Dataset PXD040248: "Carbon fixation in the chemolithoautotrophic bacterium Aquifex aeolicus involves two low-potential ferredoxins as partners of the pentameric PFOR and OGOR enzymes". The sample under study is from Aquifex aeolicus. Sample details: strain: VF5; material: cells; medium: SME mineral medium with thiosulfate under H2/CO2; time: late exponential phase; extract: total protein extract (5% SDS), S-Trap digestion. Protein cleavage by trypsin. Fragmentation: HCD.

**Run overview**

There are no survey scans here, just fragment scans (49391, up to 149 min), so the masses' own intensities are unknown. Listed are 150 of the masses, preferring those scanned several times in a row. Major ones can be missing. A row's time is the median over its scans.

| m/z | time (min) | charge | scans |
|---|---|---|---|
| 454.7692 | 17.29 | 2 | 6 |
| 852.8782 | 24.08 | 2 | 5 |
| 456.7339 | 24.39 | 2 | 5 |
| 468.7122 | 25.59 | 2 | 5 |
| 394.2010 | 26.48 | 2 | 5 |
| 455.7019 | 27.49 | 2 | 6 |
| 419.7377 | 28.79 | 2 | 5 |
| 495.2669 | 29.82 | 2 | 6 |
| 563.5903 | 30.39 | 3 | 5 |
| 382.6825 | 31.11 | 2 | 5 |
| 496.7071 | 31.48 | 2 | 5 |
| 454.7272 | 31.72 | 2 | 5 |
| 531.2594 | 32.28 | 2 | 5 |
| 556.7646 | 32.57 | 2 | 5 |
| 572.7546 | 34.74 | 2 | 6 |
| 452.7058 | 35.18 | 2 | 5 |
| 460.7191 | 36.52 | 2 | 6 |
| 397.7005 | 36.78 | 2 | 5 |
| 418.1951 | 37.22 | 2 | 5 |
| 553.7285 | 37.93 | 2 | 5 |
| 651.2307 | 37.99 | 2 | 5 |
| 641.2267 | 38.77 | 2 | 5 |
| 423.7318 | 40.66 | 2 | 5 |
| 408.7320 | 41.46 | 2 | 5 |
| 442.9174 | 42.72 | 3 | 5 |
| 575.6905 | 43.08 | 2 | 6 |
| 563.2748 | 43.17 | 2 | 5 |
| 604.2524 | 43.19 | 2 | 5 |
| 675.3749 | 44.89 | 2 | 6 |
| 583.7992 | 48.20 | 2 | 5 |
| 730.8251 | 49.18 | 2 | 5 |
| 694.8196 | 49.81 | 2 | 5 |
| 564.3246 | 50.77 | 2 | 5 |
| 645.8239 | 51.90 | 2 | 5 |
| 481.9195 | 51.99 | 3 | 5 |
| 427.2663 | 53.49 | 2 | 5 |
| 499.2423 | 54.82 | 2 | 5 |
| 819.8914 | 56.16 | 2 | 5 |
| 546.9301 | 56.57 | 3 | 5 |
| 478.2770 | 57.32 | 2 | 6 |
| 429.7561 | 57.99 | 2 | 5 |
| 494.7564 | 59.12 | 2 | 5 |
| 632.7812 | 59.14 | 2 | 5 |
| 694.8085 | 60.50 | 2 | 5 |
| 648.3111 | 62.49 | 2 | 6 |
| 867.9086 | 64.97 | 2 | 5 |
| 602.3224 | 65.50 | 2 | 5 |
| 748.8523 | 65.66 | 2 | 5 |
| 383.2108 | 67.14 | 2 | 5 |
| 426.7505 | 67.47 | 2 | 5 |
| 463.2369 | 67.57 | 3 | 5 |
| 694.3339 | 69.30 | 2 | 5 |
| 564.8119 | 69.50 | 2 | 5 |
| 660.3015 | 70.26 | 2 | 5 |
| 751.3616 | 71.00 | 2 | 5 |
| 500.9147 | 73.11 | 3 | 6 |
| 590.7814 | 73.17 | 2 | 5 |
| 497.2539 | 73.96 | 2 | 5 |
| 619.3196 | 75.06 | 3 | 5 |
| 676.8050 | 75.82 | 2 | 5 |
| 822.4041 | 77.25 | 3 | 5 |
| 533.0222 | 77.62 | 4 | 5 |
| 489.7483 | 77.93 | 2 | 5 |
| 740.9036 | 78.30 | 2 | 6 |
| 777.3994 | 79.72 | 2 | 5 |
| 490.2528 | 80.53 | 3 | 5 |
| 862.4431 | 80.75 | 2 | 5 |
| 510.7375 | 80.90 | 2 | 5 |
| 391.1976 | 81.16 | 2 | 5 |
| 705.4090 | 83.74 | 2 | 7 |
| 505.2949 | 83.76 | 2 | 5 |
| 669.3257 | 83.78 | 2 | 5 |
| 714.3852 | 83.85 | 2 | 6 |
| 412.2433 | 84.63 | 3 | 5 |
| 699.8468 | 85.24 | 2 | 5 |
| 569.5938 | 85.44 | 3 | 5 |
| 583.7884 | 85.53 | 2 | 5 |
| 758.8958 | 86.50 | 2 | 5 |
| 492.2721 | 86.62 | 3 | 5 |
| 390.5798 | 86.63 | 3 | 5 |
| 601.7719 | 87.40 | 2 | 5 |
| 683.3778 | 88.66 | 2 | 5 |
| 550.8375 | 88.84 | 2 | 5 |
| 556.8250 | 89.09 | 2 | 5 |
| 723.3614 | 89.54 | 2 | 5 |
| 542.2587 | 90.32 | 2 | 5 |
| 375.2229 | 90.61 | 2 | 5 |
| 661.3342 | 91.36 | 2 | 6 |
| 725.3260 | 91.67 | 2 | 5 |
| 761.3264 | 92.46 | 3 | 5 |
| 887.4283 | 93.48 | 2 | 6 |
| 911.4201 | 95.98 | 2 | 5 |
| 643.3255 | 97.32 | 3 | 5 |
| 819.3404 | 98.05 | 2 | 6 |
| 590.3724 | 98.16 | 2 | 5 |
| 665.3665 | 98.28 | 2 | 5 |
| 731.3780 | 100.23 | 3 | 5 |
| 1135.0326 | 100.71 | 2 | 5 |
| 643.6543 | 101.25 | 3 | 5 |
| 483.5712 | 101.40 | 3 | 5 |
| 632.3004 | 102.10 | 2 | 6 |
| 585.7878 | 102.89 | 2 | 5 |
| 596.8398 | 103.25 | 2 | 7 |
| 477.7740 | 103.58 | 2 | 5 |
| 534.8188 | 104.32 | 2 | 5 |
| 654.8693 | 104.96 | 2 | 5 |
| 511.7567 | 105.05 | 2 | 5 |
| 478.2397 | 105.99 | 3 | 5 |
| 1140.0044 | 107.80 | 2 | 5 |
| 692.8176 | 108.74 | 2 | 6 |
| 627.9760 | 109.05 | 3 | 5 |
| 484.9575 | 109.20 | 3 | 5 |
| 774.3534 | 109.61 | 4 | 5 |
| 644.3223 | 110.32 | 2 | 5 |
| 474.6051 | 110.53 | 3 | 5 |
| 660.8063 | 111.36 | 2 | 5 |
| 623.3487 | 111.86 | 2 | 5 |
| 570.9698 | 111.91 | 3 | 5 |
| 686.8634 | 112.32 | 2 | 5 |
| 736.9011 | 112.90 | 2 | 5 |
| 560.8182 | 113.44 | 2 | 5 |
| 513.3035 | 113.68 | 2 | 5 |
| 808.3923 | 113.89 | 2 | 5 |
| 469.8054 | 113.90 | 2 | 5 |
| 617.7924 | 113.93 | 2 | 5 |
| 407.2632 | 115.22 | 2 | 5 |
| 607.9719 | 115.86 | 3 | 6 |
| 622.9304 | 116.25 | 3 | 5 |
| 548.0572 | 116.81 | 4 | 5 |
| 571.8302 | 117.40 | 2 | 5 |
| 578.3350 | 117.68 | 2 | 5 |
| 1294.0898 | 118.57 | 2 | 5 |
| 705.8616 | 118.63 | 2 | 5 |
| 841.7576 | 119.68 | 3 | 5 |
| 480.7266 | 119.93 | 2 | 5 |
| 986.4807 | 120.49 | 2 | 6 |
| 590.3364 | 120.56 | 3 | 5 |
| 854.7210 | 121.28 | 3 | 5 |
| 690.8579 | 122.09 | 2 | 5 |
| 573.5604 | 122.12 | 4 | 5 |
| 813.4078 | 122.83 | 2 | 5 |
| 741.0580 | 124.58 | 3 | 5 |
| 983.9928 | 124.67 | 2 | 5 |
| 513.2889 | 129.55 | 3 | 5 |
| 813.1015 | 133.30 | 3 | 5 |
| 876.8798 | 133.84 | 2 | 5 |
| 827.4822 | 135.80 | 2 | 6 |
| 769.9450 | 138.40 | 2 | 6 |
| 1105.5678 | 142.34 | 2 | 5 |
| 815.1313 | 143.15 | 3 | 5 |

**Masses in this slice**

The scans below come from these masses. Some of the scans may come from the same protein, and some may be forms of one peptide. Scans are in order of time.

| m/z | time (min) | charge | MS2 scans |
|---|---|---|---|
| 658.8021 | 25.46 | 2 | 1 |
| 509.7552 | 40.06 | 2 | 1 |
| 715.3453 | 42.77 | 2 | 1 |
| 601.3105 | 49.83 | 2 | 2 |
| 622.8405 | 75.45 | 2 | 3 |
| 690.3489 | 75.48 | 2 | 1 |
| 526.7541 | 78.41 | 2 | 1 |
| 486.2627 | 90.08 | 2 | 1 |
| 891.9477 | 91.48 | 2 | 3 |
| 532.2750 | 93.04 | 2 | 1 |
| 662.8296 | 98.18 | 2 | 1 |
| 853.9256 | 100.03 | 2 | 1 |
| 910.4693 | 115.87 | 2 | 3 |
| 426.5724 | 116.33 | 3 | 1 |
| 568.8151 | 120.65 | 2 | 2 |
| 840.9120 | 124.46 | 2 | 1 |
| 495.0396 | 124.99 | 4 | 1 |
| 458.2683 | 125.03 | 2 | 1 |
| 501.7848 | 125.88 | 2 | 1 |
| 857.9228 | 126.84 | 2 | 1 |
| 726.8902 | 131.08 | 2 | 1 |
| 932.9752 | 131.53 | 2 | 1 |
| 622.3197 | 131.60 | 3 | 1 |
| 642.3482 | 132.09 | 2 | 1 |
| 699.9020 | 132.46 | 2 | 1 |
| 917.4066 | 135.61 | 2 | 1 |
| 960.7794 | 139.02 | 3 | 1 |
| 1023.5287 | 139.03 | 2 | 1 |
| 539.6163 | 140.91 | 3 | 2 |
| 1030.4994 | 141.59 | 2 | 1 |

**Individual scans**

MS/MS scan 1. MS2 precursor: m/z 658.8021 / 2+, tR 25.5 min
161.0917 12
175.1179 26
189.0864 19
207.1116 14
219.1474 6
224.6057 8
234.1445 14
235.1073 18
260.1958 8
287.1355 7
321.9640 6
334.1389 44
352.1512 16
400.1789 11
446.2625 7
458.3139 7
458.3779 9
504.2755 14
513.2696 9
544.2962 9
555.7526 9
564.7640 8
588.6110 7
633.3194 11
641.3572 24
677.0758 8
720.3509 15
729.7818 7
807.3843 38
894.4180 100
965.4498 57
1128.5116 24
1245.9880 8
Marked peaks: {"161.0917": "a2", "189.0864": "b2", "207.1116": "int(YA-CO)", "234.1445": "y2", "235.1073": "int(YA)", "334.1389": "b3-H2O", "352.1512": "b3", "400.1789": "int(EGNV)", "504.2755": "y5", "555.7526": "y11-H2O++", "564.7640": "y11++", "633.3194": "y6", "720.3509": "y7", "807.3843": "y8", "894.4180": "y9", "965.4498": "y10", "1128.5116": "y11"}
Ranked matches:
1. STYASSSEGNVSK | 0.99

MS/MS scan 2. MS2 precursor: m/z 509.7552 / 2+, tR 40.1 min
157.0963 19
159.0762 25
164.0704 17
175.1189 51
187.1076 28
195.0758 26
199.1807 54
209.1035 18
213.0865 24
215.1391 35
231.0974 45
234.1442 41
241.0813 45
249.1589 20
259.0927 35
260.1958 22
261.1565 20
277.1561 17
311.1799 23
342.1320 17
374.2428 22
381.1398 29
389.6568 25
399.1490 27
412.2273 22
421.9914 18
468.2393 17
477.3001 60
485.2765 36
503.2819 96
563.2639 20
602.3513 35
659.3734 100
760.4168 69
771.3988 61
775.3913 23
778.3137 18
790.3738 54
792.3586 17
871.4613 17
Marked peaks: {"157.0963": "int(GV)", "159.0762": "int(TG)", "231.0974": "a2", "241.0813": "b2-H2O", "259.0927": "b2", "260.1958": "y2", "342.1320": "b3-H2O", "374.2428": "y3", "399.1490": "b4-H2O", "485.2765": "y4-H2O", "503.2819": "y4", "602.3513": "y5", "659.3734": "y6", "760.4168": "y7", "871.4613": "y8-H2O"}
Ranked matches:
1. EETGVENLK | 0.99

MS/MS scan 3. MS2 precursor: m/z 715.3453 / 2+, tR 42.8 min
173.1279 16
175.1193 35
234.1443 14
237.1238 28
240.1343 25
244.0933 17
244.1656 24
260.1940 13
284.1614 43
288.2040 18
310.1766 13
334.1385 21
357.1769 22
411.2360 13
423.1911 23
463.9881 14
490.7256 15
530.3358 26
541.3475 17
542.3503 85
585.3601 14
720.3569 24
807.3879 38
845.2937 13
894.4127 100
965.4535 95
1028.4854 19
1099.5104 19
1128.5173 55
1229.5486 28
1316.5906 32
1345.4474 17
Compared with scan 1, this peptide measures about 113.09 Da heavier. Recurring here: scan 1's y2, y7, y8, y9, y10 and y11.
Marked peaks: {"173.1279": "a2", "234.1443": "y2", "284.1614": "b3-H2O", "720.3569": "y7", "807.3879": "y8", "894.4127": "y9", "965.4535": "y10", "1128.5173": "y11", "1229.5486": "y12", "1316.5906": "y13"}
Ranked matches:
1. ISTYASSSEGNVSK | 0.99

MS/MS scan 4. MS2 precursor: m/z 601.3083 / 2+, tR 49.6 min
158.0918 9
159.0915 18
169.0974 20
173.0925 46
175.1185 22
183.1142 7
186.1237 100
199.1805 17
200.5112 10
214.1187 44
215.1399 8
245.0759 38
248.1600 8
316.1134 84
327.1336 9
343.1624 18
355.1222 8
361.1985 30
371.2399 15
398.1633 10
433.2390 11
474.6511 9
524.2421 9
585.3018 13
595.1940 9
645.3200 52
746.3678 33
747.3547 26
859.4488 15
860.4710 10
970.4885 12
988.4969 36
Marked peaks: {"173.0925": "int(AT)", "186.1237": "a2", "214.1187": "b2", "215.1399": "int(LT)", "248.1600": "y2", "343.1624": "b3", "433.2390": "y4", "645.3200": "y6", "746.3678": "y7", "859.4488": "y8", "970.4885": "y9-H2O", "988.4969": "y9"}
Ranked matches:
1. NVELTPDNATK | 0.99

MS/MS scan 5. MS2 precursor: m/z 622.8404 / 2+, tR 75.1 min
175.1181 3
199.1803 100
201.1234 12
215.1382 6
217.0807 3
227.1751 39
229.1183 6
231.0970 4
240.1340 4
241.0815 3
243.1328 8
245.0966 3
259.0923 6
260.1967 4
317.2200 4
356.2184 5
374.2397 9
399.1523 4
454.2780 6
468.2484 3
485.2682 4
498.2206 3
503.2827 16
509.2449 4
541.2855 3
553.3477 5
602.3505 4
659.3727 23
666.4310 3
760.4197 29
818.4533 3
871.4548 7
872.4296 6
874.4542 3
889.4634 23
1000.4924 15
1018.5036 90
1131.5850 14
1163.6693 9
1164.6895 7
Relative to scan 2, the neutral mass is about 226.17 Da heavier. Shared peaks include scan 2's y2, y3, y4, y5, y6 and y7.
Marked peaks: {"199.1803": "a2", "215.1382": "int(IE-CO)", "227.1751": "b2", "231.0970": "int(ET)", "241.0815": "int(EE-H2O)", "243.1328": "int(IE)", "259.0923": "int(EE)", "260.1967": "y2", "356.2184": "b3", "374.2397": "y3", "485.2682": "y4-H2O", "503.2827": "y4", "602.3505": "y5", "659.3727": "y6", "760.4197": "y7", "872.4296": "y8-NH3", "889.4634": "y8", "1000.4924": "y9-H2O", "1018.5036": "y9", "1131.5850": "y10"}
Ranked matches:
1. IIEETGVENLK | 0.99
Further peaks fit a co-eluting peptide: VEDTQKPTEGIIVHIGK, 3+, precursor 622.01. Ions: b2 229.1183, y3 317.2200, y4 454.2780, y5 553.3477, y6 666.4310

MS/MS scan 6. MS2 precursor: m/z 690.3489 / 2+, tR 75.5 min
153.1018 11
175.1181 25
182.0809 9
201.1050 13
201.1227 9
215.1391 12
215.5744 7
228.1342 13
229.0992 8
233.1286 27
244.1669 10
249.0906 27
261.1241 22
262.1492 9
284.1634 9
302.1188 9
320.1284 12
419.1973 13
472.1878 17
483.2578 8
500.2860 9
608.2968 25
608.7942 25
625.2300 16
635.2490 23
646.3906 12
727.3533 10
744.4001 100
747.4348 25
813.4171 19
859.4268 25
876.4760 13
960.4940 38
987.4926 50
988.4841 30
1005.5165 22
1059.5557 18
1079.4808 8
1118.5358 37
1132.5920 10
Marked peaks: no ion series assigned
Ranked matches: not identified

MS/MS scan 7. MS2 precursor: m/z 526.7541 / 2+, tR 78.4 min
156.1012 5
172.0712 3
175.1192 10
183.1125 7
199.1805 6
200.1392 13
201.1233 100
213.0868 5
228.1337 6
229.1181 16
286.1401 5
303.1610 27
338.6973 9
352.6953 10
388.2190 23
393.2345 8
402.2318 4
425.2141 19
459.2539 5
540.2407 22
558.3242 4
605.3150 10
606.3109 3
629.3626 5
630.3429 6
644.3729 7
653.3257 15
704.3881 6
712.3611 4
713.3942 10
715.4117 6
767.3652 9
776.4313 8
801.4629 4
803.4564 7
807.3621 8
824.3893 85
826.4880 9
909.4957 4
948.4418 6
Marked peaks: {"172.0712": "int(GN)", "175.1192": "y1", "200.1392": "int(NI-CO)", "201.1233": "a2", "228.1337": "int(NI)", "229.1181": "b2", "286.1401": "b3", "425.2141": "y3", "540.2407": "y4", "653.3257": "y5", "767.3652": "y6", "807.3621": "y7-NH3", "824.3893": "y7"}
Ranked matches:
1. DIGNIDSYR | 0.99
Further peaks fit a co-eluting peptide: RVHPDVVFAVAPGSK, 3+, precursor 526.96. Ions: y4 388.2190, b3 393.2345, y5 459.2539, y6 558.3242, b5 605.3150, y7 629.3626, b6 704.3881, y8 776.4313, b7 803.4564

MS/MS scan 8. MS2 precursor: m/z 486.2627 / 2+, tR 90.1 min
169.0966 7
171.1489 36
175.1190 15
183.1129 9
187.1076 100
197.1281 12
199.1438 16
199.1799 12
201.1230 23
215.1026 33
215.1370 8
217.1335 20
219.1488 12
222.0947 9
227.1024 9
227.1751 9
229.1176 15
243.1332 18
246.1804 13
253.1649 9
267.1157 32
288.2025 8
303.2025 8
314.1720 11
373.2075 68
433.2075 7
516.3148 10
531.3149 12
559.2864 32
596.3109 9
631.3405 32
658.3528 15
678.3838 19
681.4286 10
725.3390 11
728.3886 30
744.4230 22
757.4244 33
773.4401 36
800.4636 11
Marked peaks: {"187.1076": "a2", "215.1026": "b2", "314.1720": "b3", "373.2075": "y3", "559.2864": "y4", "658.3528": "y5", "757.4244": "y6"}
Ranked matches:
1. DVVVWPEK | 0.98

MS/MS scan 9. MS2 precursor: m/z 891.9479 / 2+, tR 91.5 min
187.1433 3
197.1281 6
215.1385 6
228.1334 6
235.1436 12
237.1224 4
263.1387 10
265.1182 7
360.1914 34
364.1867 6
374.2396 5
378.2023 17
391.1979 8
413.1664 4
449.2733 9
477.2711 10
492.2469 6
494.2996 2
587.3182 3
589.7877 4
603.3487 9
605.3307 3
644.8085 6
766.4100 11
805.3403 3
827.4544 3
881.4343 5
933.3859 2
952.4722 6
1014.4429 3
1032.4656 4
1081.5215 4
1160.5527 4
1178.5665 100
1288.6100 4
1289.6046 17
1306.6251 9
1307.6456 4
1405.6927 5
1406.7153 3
Marked peaks: {"187.1433": "a2", "197.1281": "b2-H2O", "215.1385": "b2", "228.1334": "int(VQ)", "235.1436": "int(YV-CO)", "237.1224": "int(TY-CO)", "263.1387": "int(YV)", "265.1182": "int(TY)", "360.1914": "b3-H2O", "364.1867": "int(TYV)", "374.2396": "y4", "378.2023": "b3", "391.1979": "int(YVQ)", "413.1664": "int(PEAD)", "449.2733": "a4", "477.2711": "b4", "492.2469": "int(TYVQ)", "587.3182": "b5-H2O", "589.7877": "y12++", "603.3487": "y7", "605.3307": "b5", "644.8085": "y13-H2O++", "766.4100": "y8", "881.4343": "y9", "952.4722": "y10", "1081.5215": "y11", "1160.5527": "y12-H2O", "1178.5665": "y12", "1288.6100": "y13-H2O", "1289.6046": "y13-NH3", "1306.6251": "y13", "1405.6927": "y14"}
Ranked matches:
1. ITYVQPEADYGTAGAVK | 0.99

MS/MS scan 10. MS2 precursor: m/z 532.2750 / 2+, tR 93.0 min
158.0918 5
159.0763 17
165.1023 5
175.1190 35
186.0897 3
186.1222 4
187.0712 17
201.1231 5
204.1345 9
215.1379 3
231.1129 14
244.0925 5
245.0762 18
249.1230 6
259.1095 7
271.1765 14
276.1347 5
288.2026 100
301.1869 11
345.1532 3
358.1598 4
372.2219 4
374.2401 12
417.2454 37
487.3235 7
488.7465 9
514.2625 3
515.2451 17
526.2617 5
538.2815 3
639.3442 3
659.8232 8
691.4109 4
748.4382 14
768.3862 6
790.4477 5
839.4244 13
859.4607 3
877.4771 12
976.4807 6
Marked peaks: {"159.0763": "a2", "186.1222": "y2-H2O", "187.0712": "b2", "204.1345": "y2", "244.0925": "int(EGG)", "374.2401": "y4", "487.3235": "y5", "691.4109": "y7", "748.4382": "y8", "859.4607": "y9-H2O", "877.4771": "y9"}
Ranked matches:
1. GEEGGFLGLGK | 0.99

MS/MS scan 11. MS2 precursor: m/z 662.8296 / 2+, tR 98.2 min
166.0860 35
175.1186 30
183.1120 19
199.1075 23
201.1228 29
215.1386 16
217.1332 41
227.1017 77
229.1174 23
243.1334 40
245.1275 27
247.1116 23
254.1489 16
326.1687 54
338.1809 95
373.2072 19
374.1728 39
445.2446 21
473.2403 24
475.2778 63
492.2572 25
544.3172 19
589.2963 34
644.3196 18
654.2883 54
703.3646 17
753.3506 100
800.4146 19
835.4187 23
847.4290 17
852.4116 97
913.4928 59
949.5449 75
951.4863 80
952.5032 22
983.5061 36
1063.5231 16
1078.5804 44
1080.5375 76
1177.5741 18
Marked peaks: {"175.1186": "y1", "199.1075": "int(PE-CO)", "201.1228": "int(EV-CO)", "217.1332": "a2", "227.1017": "int(PE)", "229.1174": "int(EV)", "245.1275": "b2", "326.1687": "int(PEV)", "338.1809": "y2", "374.1728": "b3", "445.2446": "a4", "473.2403": "b4", "589.2963": "y10++", "654.2883": "y5", "753.3506": "y6", "852.4116": "y7", "951.4863": "y8", "1063.5231": "y9-NH3", "1080.5375": "y9", "1177.5741": "y10"}
Ranked matches:
1. FPEVVVSNDYR | 0.99

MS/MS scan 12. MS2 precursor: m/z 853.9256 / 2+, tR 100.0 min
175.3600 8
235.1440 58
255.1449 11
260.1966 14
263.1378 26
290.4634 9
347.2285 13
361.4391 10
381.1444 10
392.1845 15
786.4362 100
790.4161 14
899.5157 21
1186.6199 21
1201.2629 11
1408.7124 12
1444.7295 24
Marked peaks: {"235.1440": "a2", "260.1966": "y2", "263.1378": "b2", "347.2285": "y3", "392.1845": "b3", "786.4362": "y7", "899.5157": "y8", "1186.6199": "y11", "1444.7295": "y13"}
Ranked matches:
1. YVEEGTEIPENVSLK | 0.99

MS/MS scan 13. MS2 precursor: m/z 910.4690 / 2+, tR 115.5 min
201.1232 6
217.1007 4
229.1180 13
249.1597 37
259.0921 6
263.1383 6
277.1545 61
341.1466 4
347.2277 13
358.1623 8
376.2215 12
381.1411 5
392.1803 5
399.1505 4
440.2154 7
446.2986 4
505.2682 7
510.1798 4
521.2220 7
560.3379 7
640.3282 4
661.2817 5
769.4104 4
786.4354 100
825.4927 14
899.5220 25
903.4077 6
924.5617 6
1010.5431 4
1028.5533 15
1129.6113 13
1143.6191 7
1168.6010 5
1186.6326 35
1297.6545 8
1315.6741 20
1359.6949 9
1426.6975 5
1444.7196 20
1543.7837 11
Against scan 12, this peptide measures about 113.09 Da heavier. Recurring here: that scan's y3, y7, y8, y11 and y13. Moved by the same mass: that scan's b2 to 376.2215 (b3 here), b3 to 505.2682 (b4 here).
Marked peaks: {"201.1232": "int(SL)", "229.1180": "int(VE)", "249.1597": "a2", "259.0921": "int(EE)", "263.1383": "int(YV)", "277.1545": "b2", "341.1466": "int(PEN)", "347.2277": "y3", "358.1623": "int(VEE)", "376.2215": "b3", "392.1803": "int(YVE)", "440.2154": "int(PENV)", "446.2986": "y4", "505.2682": "b4", "521.2220": "int(YVEE)", "560.3379": "y5", "640.3282": "int(PENVSL)", "769.4104": "y7-NH3", "786.4354": "y7", "899.5220": "y8", "903.4077": "b8-H2O", "1010.5431": "y9-H2O", "1028.5533": "y9", "1129.6113": "y10", "1186.6326": "y11", "1297.6545": "y12-H2O", "1315.6741": "y12", "1426.6975": "y13-H2O", "1444.7196": "y13", "1543.7837": "y14"}
Ranked matches:
1. IYVEEGTEIPENVSLK | 0.99

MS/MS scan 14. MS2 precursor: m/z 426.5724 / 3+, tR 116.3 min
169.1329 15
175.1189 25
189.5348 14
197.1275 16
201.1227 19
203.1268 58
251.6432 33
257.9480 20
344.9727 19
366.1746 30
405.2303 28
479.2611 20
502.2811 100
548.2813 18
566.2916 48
Marked peaks: {"169.1329": "int(PV-CO)", "175.1189": "y1", "197.1275": "int(PV)", "201.1227": "a2", "251.6432": "y4++", "366.1746": "b3", "405.2303": "y3", "479.2611": "b4", "502.2811": "y4", "548.2813": "b5-H2O", "566.2916": "b5"}
Ranked matches:
1. DLHLSPLPVMR | 0.99

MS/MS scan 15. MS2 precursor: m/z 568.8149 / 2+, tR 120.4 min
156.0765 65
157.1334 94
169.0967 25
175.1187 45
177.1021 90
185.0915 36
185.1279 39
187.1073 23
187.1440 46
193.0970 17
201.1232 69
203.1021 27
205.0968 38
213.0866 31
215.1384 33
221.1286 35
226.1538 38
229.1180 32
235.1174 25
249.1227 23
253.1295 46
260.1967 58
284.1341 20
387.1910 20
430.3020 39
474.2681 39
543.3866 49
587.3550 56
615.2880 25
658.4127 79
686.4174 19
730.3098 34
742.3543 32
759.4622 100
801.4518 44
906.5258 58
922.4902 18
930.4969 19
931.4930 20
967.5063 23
Marked peaks: {"203.1021": "a2", "213.0866": "b2-H2O", "260.1967": "y2", "430.3020": "y4", "543.3866": "y5", "658.4127": "y6", "759.4622": "y7", "906.5258": "y8"}
Ranked matches:
1. ETFTDLGLIK | 0.99

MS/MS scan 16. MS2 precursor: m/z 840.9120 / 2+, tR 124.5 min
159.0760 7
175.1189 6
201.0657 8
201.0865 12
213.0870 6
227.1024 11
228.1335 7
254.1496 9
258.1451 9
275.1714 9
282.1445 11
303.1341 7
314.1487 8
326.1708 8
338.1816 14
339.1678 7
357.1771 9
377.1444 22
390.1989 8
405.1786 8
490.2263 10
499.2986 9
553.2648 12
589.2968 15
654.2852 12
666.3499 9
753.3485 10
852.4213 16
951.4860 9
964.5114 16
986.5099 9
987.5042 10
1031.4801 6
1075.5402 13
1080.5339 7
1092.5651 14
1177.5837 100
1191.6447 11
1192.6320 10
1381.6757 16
Relative to scan 11, this peptide measures about 356.16 Da heavier. Recurring here: scan 11's y2, y5, y6, y7, y8, y9, y10 and y10++.
Marked peaks: {"175.1189": "y1", "201.0865": "b2", "227.1024": "int(PE)", "228.1335": "int(AVG)", "282.1445": "b3-H2O", "326.1708": "int(PEV)", "338.1816": "y2", "339.1678": "b4-H2O", "357.1771": "b4", "589.2968": "y10++", "654.2852": "y5", "753.3485": "y6", "852.4213": "y7", "951.4860": "y8", "1080.5339": "y9", "1177.5837": "y10", "1381.6757": "y12"}
Ranked matches:
1. EAVGFPEVVVSNDYR | 0.99

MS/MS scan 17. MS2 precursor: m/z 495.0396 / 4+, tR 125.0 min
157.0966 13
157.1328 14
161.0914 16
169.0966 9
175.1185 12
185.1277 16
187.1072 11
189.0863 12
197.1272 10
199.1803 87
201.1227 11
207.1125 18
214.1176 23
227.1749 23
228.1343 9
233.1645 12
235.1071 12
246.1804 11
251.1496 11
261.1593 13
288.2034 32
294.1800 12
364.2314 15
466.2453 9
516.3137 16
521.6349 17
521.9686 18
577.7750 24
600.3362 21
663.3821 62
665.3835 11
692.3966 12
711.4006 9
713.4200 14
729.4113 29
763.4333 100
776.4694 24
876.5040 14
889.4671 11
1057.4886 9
Marked peaks: {"161.0914": "a2", "189.0863": "b2", "246.1804": "y2", "521.6349": "y15+++", "521.9686": "y15+++ 13C", "600.3362": "y12++", "711.4006": "y7-H2O", "713.4200": "y14++", "729.4113": "y7"}
Ranked matches:
1. STLLHLIGGLDKPSEGIVK | 0.90

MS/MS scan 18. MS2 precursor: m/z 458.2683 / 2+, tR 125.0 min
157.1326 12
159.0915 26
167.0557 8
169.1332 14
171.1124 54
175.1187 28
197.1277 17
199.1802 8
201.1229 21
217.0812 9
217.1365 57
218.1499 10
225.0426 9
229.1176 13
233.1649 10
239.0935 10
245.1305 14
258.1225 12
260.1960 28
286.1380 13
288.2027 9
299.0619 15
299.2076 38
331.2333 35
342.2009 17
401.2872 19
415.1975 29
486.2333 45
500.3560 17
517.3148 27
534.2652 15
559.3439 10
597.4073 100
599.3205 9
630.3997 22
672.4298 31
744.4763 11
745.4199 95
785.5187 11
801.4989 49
Marked peaks: {"159.0915": "immonium W", "171.1124": "b2", "260.1960": "y2", "286.1380": "b3", "331.2333": "y3", "342.2009": "int(IDL)", "415.1975": "int(DLW)", "486.2333": "int(DLWA)", "517.3148": "y4", "630.3997": "y5", "745.4199": "y6"}
Ranked matches:
1. GIDLWALK | 0.99

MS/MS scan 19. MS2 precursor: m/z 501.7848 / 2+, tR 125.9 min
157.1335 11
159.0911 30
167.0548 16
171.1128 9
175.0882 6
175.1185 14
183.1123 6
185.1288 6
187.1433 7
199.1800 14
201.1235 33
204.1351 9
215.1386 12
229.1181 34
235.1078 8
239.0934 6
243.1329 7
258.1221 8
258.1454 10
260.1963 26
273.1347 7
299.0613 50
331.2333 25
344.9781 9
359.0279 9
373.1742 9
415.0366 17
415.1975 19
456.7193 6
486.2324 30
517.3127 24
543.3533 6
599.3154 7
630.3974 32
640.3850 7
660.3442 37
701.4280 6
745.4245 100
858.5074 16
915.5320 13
Against scan 18, this peptide measures about 87.03 Da heavier. Shared peaks include that scan's y2, y3, y4, y5 and y6. Moved by the same mass: that scan's b2 to 258.1454 (b3 here), b3 to 373.1742 (b4 here).
Marked peaks: {"157.1335": "int(AL-CO)", "159.0911": "immonium W", "171.1128": "int(GI)", "185.1288": "int(AL)", "201.1235": "int(ID-CO)", "229.1181": "int(ID)", "258.1221": "int(WA)", "258.1454": "b3", "260.1963": "y2", "331.2333": "y3", "373.1742": "b4", "415.1975": "int(DLW)", "486.2324": "int(DLWA)", "517.3127": "y4", "630.3974": "y5", "745.4245": "y6", "858.5074": "y7", "915.5320": "y8"}
Ranked matches:
1. SGIDLWALK | 0.99

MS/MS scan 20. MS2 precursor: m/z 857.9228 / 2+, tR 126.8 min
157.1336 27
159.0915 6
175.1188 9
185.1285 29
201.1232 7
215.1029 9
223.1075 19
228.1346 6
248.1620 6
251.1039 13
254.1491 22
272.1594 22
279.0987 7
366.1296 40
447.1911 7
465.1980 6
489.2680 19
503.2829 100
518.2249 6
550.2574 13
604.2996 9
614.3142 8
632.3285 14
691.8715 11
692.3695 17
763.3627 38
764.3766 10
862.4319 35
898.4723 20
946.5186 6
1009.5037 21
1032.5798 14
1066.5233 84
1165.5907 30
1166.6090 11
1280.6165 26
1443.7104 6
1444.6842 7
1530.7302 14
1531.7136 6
Marked peaks: {"157.1336": "a2", "185.1285": "b2", "201.1232": "int(LS)", "215.1029": "int(DV)", "223.1075": "int(SY-CO)", "248.1620": "y2", "251.1039": "int(SY)", "254.1491": "b3-H2O", "272.1594": "b3", "279.0987": "int(YD)", "366.1296": "int(SYD)", "465.1980": "int(SYDV)", "503.2829": "y5", "550.2574": "b5", "614.3142": "y6-H2O", "632.3285": "y6", "763.3627": "y7", "862.4319": "y8", "1009.5037": "y9", "1066.5233": "y10", "1165.5907": "y11", "1280.6165": "y12", "1443.7104": "y13", "1530.7302": "y14"}
Ranked matches:
1. ALSYDVGFVMEPSATK | 0.99

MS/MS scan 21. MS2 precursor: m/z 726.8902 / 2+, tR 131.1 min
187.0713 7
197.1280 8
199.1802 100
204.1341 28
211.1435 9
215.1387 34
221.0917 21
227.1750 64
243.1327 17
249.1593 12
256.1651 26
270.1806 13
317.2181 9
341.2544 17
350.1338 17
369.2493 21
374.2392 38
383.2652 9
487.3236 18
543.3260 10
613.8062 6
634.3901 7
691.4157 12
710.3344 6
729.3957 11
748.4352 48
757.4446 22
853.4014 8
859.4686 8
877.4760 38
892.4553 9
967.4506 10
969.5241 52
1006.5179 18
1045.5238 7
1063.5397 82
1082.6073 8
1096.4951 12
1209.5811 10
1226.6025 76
Against scan 10, the neutral mass is about 389.23 Da heavier. The peaks in common include that scan's y2, y4, y5, y7, y8 and y9.
Marked peaks: {"187.0713": "int(GE)", "199.1802": "a2", "204.1341": "y2", "221.0917": "int(YG)", "227.1750": "b2", "317.2181": "y3", "350.1338": "int(YGE)", "374.2392": "y4", "487.3236": "y5", "613.8062": "y12++", "634.3901": "y6", "691.4157": "y7", "748.4352": "y8", "859.4686": "y9-H2O", "877.4760": "y9", "1006.5179": "y10", "1045.5238": "y11-H2O", "1063.5397": "y11", "1209.5811": "y12-NH3", "1226.6025": "y12"}
Ranked matches:
1. LLYGEEGGFLGLGK | 0.99

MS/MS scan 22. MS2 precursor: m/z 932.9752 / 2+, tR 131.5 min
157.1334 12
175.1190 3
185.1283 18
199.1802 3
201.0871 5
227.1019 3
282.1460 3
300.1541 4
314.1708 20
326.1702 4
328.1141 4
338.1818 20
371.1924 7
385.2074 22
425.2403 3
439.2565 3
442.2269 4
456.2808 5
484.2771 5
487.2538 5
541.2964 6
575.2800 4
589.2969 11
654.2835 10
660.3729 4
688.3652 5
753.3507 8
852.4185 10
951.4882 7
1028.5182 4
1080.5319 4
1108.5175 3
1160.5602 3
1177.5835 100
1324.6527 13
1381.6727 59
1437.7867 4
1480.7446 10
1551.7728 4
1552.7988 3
Against scan 16, the neutral mass is about 184.13 Da heavier. Shared peaks include that scan's y5, y6, y7, y8, y9, y10, y10++ and y12. Shifted by that mass: scan 16's b2 to 385.2074 (b4 here), b4 to 541.2964 (b6 here).
Marked peaks: {"157.1334": "a2", "175.1190": "y1", "185.1283": "b2", "201.0871": "int(EA)", "227.1019": "int(PE)", "282.1460": "int(EAV-H2O)", "300.1541": "int(EAV)", "314.1708": "b3", "326.1702": "int(PEV)", "338.1818": "y2", "385.2074": "b4", "425.2403": "int(PEVV)", "456.2808": "a5", "484.2771": "b5", "541.2964": "b6", "589.2969": "y10++", "654.2835": "y5", "660.3729": "a7", "688.3652": "b7", "753.3507": "y6", "852.4185": "y7", "951.4882": "y8", "1080.5319": "y9", "1160.5602": "y10-NH3", "1177.5835": "y10", "1324.6527": "y11", "1381.6727": "y12", "1480.7446": "y13", "1551.7728": "y14"}
Ranked matches:
1. ALEAVGFPEVVVSNDYR | 0.99

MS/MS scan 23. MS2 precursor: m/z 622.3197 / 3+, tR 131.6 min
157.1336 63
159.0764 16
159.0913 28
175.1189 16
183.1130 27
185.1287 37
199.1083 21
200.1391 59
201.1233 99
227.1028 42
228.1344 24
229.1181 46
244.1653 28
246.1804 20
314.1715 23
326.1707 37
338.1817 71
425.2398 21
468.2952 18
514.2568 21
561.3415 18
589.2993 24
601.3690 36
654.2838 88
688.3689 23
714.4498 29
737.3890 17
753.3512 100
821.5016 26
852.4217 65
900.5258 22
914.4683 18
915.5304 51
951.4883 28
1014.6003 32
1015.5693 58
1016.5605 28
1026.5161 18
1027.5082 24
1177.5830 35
Same neutral mass as scan 22, in a different charge state and at about the same time. Shared peaks include that scan's y1, y2, y5, y6, y7, y8, y10 and y10++.
Marked peaks: {"157.1336": "a2", "175.1189": "y1", "185.1287": "b2", "199.1083": "int(PE-CO)", "201.1233": "int(EV-CO)", "227.1028": "int(PE)", "228.1344": "int(AVG)", "229.1181": "int(EV)", "314.1715": "b3", "326.1707": "int(PEV)", "338.1817": "y2", "425.2398": "int(PEVV)", "589.2993": "y10++", "654.2838": "y5", "688.3689": "b7", "753.3512": "y6", "852.4217": "y7", "914.4683": "b9", "951.4883": "y8", "1177.5830": "y10"}
Ranked matches:
1. ALEAVGFPEVVVSNDYR | 0.99

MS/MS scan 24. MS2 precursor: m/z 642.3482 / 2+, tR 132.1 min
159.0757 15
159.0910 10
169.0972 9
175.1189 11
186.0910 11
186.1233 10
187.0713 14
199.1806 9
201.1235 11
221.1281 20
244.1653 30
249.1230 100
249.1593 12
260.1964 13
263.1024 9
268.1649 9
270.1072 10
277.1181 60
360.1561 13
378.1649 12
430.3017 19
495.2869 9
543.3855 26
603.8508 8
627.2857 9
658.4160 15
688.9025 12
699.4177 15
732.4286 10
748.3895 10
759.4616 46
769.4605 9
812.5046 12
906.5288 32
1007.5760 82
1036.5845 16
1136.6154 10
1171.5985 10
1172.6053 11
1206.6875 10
Relative to scan 15, the neutral mass is about 147.07 Da heavier. Recurring here: that scan's y2, y4, y5, y6, y7 and y8.
Marked peaks: {"249.1230": "a2", "260.1964": "y2", "277.1181": "b2", "360.1561": "b3-H2O", "378.1649": "b3", "430.3017": "y4", "495.2869": "y9-H2O++", "543.3855": "y5", "658.4160": "y6", "759.4616": "y7", "906.5288": "y8", "1007.5760": "y9", "1136.6154": "y10"}
Ranked matches:
1. FETFTDLGLIK | 0.99

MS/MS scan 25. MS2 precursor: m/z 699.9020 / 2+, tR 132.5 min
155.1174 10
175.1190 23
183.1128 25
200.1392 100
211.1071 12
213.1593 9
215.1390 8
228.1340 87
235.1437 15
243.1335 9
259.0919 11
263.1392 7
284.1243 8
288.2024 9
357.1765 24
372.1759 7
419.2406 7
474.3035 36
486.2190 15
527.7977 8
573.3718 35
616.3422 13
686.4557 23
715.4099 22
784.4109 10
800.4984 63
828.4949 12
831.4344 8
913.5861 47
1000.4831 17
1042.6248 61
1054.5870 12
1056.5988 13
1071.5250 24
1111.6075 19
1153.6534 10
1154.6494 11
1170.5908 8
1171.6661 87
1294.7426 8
Marked peaks: {"175.1190": "y1", "200.1392": "a2", "211.1071": "b2-NH3", "213.1593": "int(LV)", "215.1390": "int(LE-CO)", "228.1340": "b2", "243.1335": "int(LE)", "259.0919": "int(EE)", "288.2024": "y2", "357.1765": "b3", "372.1759": "int(LEE)", "474.3035": "y4", "486.2190": "b4", "573.3718": "y5", "686.4557": "y6", "800.4984": "y7", "913.5861": "y8", "1042.6248": "y9", "1111.6075": "b10", "1153.6534": "y10-H2O", "1154.6494": "y10-NH3", "1171.6661": "y10"}
Ranked matches:
1. NLEELNLVSVIR | 0.99
Further peaks fit a co-eluting peptide: GAVVASEAFFPFR, 2+, precursor 699.36. Ions: y3 419.2406, y6 784.4109, y8 1000.4831, y9 1071.5250, y10 1170.5908

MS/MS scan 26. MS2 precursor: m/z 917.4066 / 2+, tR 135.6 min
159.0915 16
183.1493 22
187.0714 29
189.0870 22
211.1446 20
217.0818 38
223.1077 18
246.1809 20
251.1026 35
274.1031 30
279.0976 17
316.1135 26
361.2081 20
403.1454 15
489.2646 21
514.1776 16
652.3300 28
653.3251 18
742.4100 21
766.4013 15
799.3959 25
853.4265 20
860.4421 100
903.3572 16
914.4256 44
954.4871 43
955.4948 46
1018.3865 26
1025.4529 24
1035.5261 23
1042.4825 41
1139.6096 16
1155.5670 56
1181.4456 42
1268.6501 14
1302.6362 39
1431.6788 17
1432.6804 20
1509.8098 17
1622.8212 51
Marked peaks: {"187.0714": "int(EG)", "189.0870": "a2", "217.0818": "b2", "246.1809": "y2", "274.1031": "b3", "316.1135": "int(EGE)", "361.2081": "y3", "403.1454": "b4", "489.2646": "y4", "514.1776": "b5-H2O", "652.3300": "y5", "799.3959": "y6", "914.4256": "y7", "1025.4529": "y8-NH3", "1042.4825": "y8", "1155.5670": "y9", "1302.6362": "y10", "1431.6788": "y11", "1432.6804": "y11 13C"}
Ranked matches:
1. SEGEEFLQDFYQDVK | 0.90

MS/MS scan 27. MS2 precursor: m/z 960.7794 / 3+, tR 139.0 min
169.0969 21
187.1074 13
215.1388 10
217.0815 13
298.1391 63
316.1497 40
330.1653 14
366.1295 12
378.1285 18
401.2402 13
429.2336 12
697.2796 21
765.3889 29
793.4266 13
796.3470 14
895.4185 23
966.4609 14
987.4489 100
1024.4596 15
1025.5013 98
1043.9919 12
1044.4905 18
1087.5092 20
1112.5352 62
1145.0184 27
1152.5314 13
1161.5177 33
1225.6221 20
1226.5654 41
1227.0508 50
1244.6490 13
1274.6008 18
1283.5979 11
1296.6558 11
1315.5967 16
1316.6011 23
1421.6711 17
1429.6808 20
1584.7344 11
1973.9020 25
Marked peaks: {"169.0969": "b2-H2O", "187.1074": "b2", "217.0815": "int(SE)", "298.1391": "b3-H2O", "316.1497": "b3", "330.1653": "int(SEI)", "366.1295": "int(YDS)", "401.2402": "a4", "429.2336": "b4", "697.2796": "y6", "796.3470": "y7", "895.4185": "y8", "987.4489": "y16++", "1024.4596": "y9", "1043.9919": "y17++", "1044.4905": "y17++ 13C", "1087.5092": "y18++", "1145.0184": "y19++", "1161.5177": "y10", "1274.6008": "y11", "1421.6711": "y12", "1584.7344": "y13", "1973.9020": "y16"}
Ranked matches:
1. VSEIYDSLPEYYFLHEVVSC[+57.0215]SSEK | 0.99

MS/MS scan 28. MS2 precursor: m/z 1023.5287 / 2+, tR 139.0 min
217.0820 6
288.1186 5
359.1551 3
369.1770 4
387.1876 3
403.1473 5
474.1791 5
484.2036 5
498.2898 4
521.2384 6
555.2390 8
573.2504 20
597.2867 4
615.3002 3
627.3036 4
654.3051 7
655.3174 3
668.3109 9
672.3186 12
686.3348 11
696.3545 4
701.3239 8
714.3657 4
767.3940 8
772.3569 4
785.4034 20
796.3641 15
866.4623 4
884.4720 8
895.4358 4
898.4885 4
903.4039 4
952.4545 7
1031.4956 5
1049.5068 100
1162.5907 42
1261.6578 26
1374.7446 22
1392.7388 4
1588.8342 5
Marked peaks: {"217.0820": "int(SE)", "288.1186": "int(ASE)", "359.1551": "int(ASEA)", "369.1770": "b4-H2O", "387.1876": "b4", "403.1473": "int(SEAD)", "521.2384": "y5", "555.2390": "b6-H2O", "573.2504": "b6", "654.3051": "b7-H2O", "668.3109": "y6", "672.3186": "b7", "767.3940": "b8-H2O", "785.4034": "b8", "796.3641": "y8", "866.4623": "b9-H2O", "884.4720": "b9", "895.4358": "y9", "952.4545": "y10", "1031.4956": "y11-H2O", "1049.5068": "y11", "1162.5907": "y12", "1261.6578": "y13", "1374.7446": "y14", "1588.8342": "y16"}
Ranked matches:
1. VASEADVLVLPGVGAFGDAMK | 0.99

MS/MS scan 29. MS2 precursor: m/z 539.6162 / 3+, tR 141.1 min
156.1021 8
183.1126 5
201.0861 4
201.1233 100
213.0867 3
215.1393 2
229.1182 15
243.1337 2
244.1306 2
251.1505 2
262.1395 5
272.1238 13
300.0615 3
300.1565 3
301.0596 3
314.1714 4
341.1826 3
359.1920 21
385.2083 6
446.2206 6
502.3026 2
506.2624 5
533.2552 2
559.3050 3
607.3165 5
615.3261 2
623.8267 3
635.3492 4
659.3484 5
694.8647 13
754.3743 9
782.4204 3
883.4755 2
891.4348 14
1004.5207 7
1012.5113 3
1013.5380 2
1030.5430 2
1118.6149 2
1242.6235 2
Marked peaks: {"201.0861": "int(AE)", "201.1233": "a2", "213.0867": "int(PD)", "215.1393": "int(EL-CO)", "229.1182": "b2", "243.1337": "int(EL)", "244.1306": "y2-H2O", "251.1505": "int(LH)", "262.1395": "y2", "272.1238": "int(AAE)", "300.1565": "b3", "314.1714": "int(AEL)", "341.1826": "y3-H2O", "359.1920": "y3", "385.2083": "int(IAAE)", "446.2206": "y7++", "506.2624": "y4", "559.3050": "y9++", "623.8267": "y10++", "659.3484": "y11++", "694.8647": "y12++", "754.3743": "y6", "891.4348": "y7", "1004.5207": "y8"}
Ranked matches:
1. DIAAELLHFTFPDK | 0.99

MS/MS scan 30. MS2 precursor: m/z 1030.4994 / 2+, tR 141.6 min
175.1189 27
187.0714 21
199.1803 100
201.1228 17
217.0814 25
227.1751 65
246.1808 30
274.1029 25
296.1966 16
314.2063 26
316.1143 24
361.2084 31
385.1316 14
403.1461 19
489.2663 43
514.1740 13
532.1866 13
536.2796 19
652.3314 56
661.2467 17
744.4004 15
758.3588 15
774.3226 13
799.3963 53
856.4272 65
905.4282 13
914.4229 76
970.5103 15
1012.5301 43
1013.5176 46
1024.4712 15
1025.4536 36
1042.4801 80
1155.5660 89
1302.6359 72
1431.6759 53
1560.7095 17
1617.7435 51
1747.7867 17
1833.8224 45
Relative to scan 26, the neutral mass is about 226.19 Da heavier. Recurring here: scan 26's y4, y5, y6, y7, y8, y9, y10 and y11.
Marked peaks: {"187.0714": "int(EG)", "199.1803": "a2", "201.1228": "int(LS)", "217.0814": "int(SE)", "227.1751": "b2", "246.1808": "y2", "274.1029": "int(SEG)", "296.1966": "b3-H2O", "314.2063": "b3", "316.1143": "int(EGE)", "361.2084": "y3", "403.1461": "int(SEGE)", "489.2663": "y4", "652.3314": "y5", "758.3588": "b7", "799.3963": "y6", "905.4282": "b8", "914.4229": "y7", "1024.4712": "y8-H2O", "1025.4536": "y8-NH3", "1042.4801": "y8", "1155.5660": "y9", "1302.6359": "y10", "1431.6759": "y11", "1560.7095": "y12", "1617.7435": "y13", "1833.8224": "y15"}
Ranked matches:
1. ILSEGEEFLQDFYQDVK | 0.99

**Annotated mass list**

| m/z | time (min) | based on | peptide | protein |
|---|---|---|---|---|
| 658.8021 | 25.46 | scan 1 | STYASSSEGNVSK | mpg |
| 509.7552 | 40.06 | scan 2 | EETGVENLK | Uncharacterized protein (O66716) |
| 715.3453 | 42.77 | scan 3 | ISTYASSSEGNVSK | mpg |
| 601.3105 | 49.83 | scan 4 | NVELTPDNATK | mpg |
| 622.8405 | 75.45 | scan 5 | IIEETGVENLK | Uncharacterized protein (O66716) |
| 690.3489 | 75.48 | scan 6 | unassigned | - |
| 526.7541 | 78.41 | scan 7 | DIGNIDSYR | mpg |
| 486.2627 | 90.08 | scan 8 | DVVVWPEK | mpg |
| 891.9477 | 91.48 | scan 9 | ITYVQPEADYGTAGAVK | mpg |
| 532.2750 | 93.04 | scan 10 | GEEGGFLGLGK | Uncharacterized protein (O66716) |
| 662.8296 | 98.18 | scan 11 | FPEVVVSNDYR | hisH |
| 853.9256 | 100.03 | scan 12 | YVEEGTEIPENVSLK | mpg |
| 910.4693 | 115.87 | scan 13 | IYVEEGTEIPENVSLK | mpg |
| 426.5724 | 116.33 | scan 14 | DLHLSPLPVMR | mpg |
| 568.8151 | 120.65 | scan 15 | ETFTDLGLIK | mpg |
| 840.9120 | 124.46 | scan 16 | EAVGFPEVVVSNDYR | hisH |
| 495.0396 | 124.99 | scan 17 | STLLHLIGGLDKPSEGIVK | abcT6 |
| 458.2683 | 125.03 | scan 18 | GIDLWALK | mpg |
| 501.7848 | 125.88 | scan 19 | SGIDLWALK | mpg |
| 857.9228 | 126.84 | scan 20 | ALSYDVGFVMEPSATK | mpg |
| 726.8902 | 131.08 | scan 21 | LLYGEEGGFLGLGK | Uncharacterized protein (O66716) |
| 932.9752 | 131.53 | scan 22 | ALEAVGFPEVVVSNDYR | hisH |
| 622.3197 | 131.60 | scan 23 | ALEAVGFPEVVVSNDYR | hisH |
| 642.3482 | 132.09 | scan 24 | FETFTDLGLIK | mpg |
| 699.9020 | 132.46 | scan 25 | NLEELNLVSVIR | hisH |
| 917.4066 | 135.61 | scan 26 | SEGEEFLQDFYQDVK | Uncharacterized protein (O66716) |
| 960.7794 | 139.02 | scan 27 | VSEIYDSLPEYYFLHEVVSC[+57.0215]SSEK | mpg |
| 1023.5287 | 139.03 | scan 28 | VASEADVLVLPGVGAFGDAMK | hisH |
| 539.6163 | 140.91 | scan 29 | DIAAELLHFTFPDK | Uncharacterized protein (O66716) |
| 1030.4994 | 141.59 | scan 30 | ILSEGEEFLQDFYQDVK | Uncharacterized protein (O66716) |

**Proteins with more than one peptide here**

- Scans 1, 3, 4, 7, 8, 9, 12, 13, 14, 15, 18, 19, 20, 24 and 27: 15 peptides of Mannose-1-phosphate guanyltransferase (mpg, O66933). These scans cover residues 74-90, 202-210, 217-225, 252-267, 356-363, 396-406, 451-461, 517-527, 595-608, 612-627 and 735-758 of its 831 residues.
- Scans 2, 5, 10, 21, 26, 29 and 30: 7 peptides of Uncharacterized protein (aq_397, O66716). These scans cover residues 27-43, 83-93, 99-112 and 140-153 of its 272 residues.
- Scans 11, 16, 22, 23, 25 and 28: 5 peptides of Imidazole glycerol phosphate synthase subunit HisH (hisH, O66943). These scans cover residues 19-68 of its 207 residues.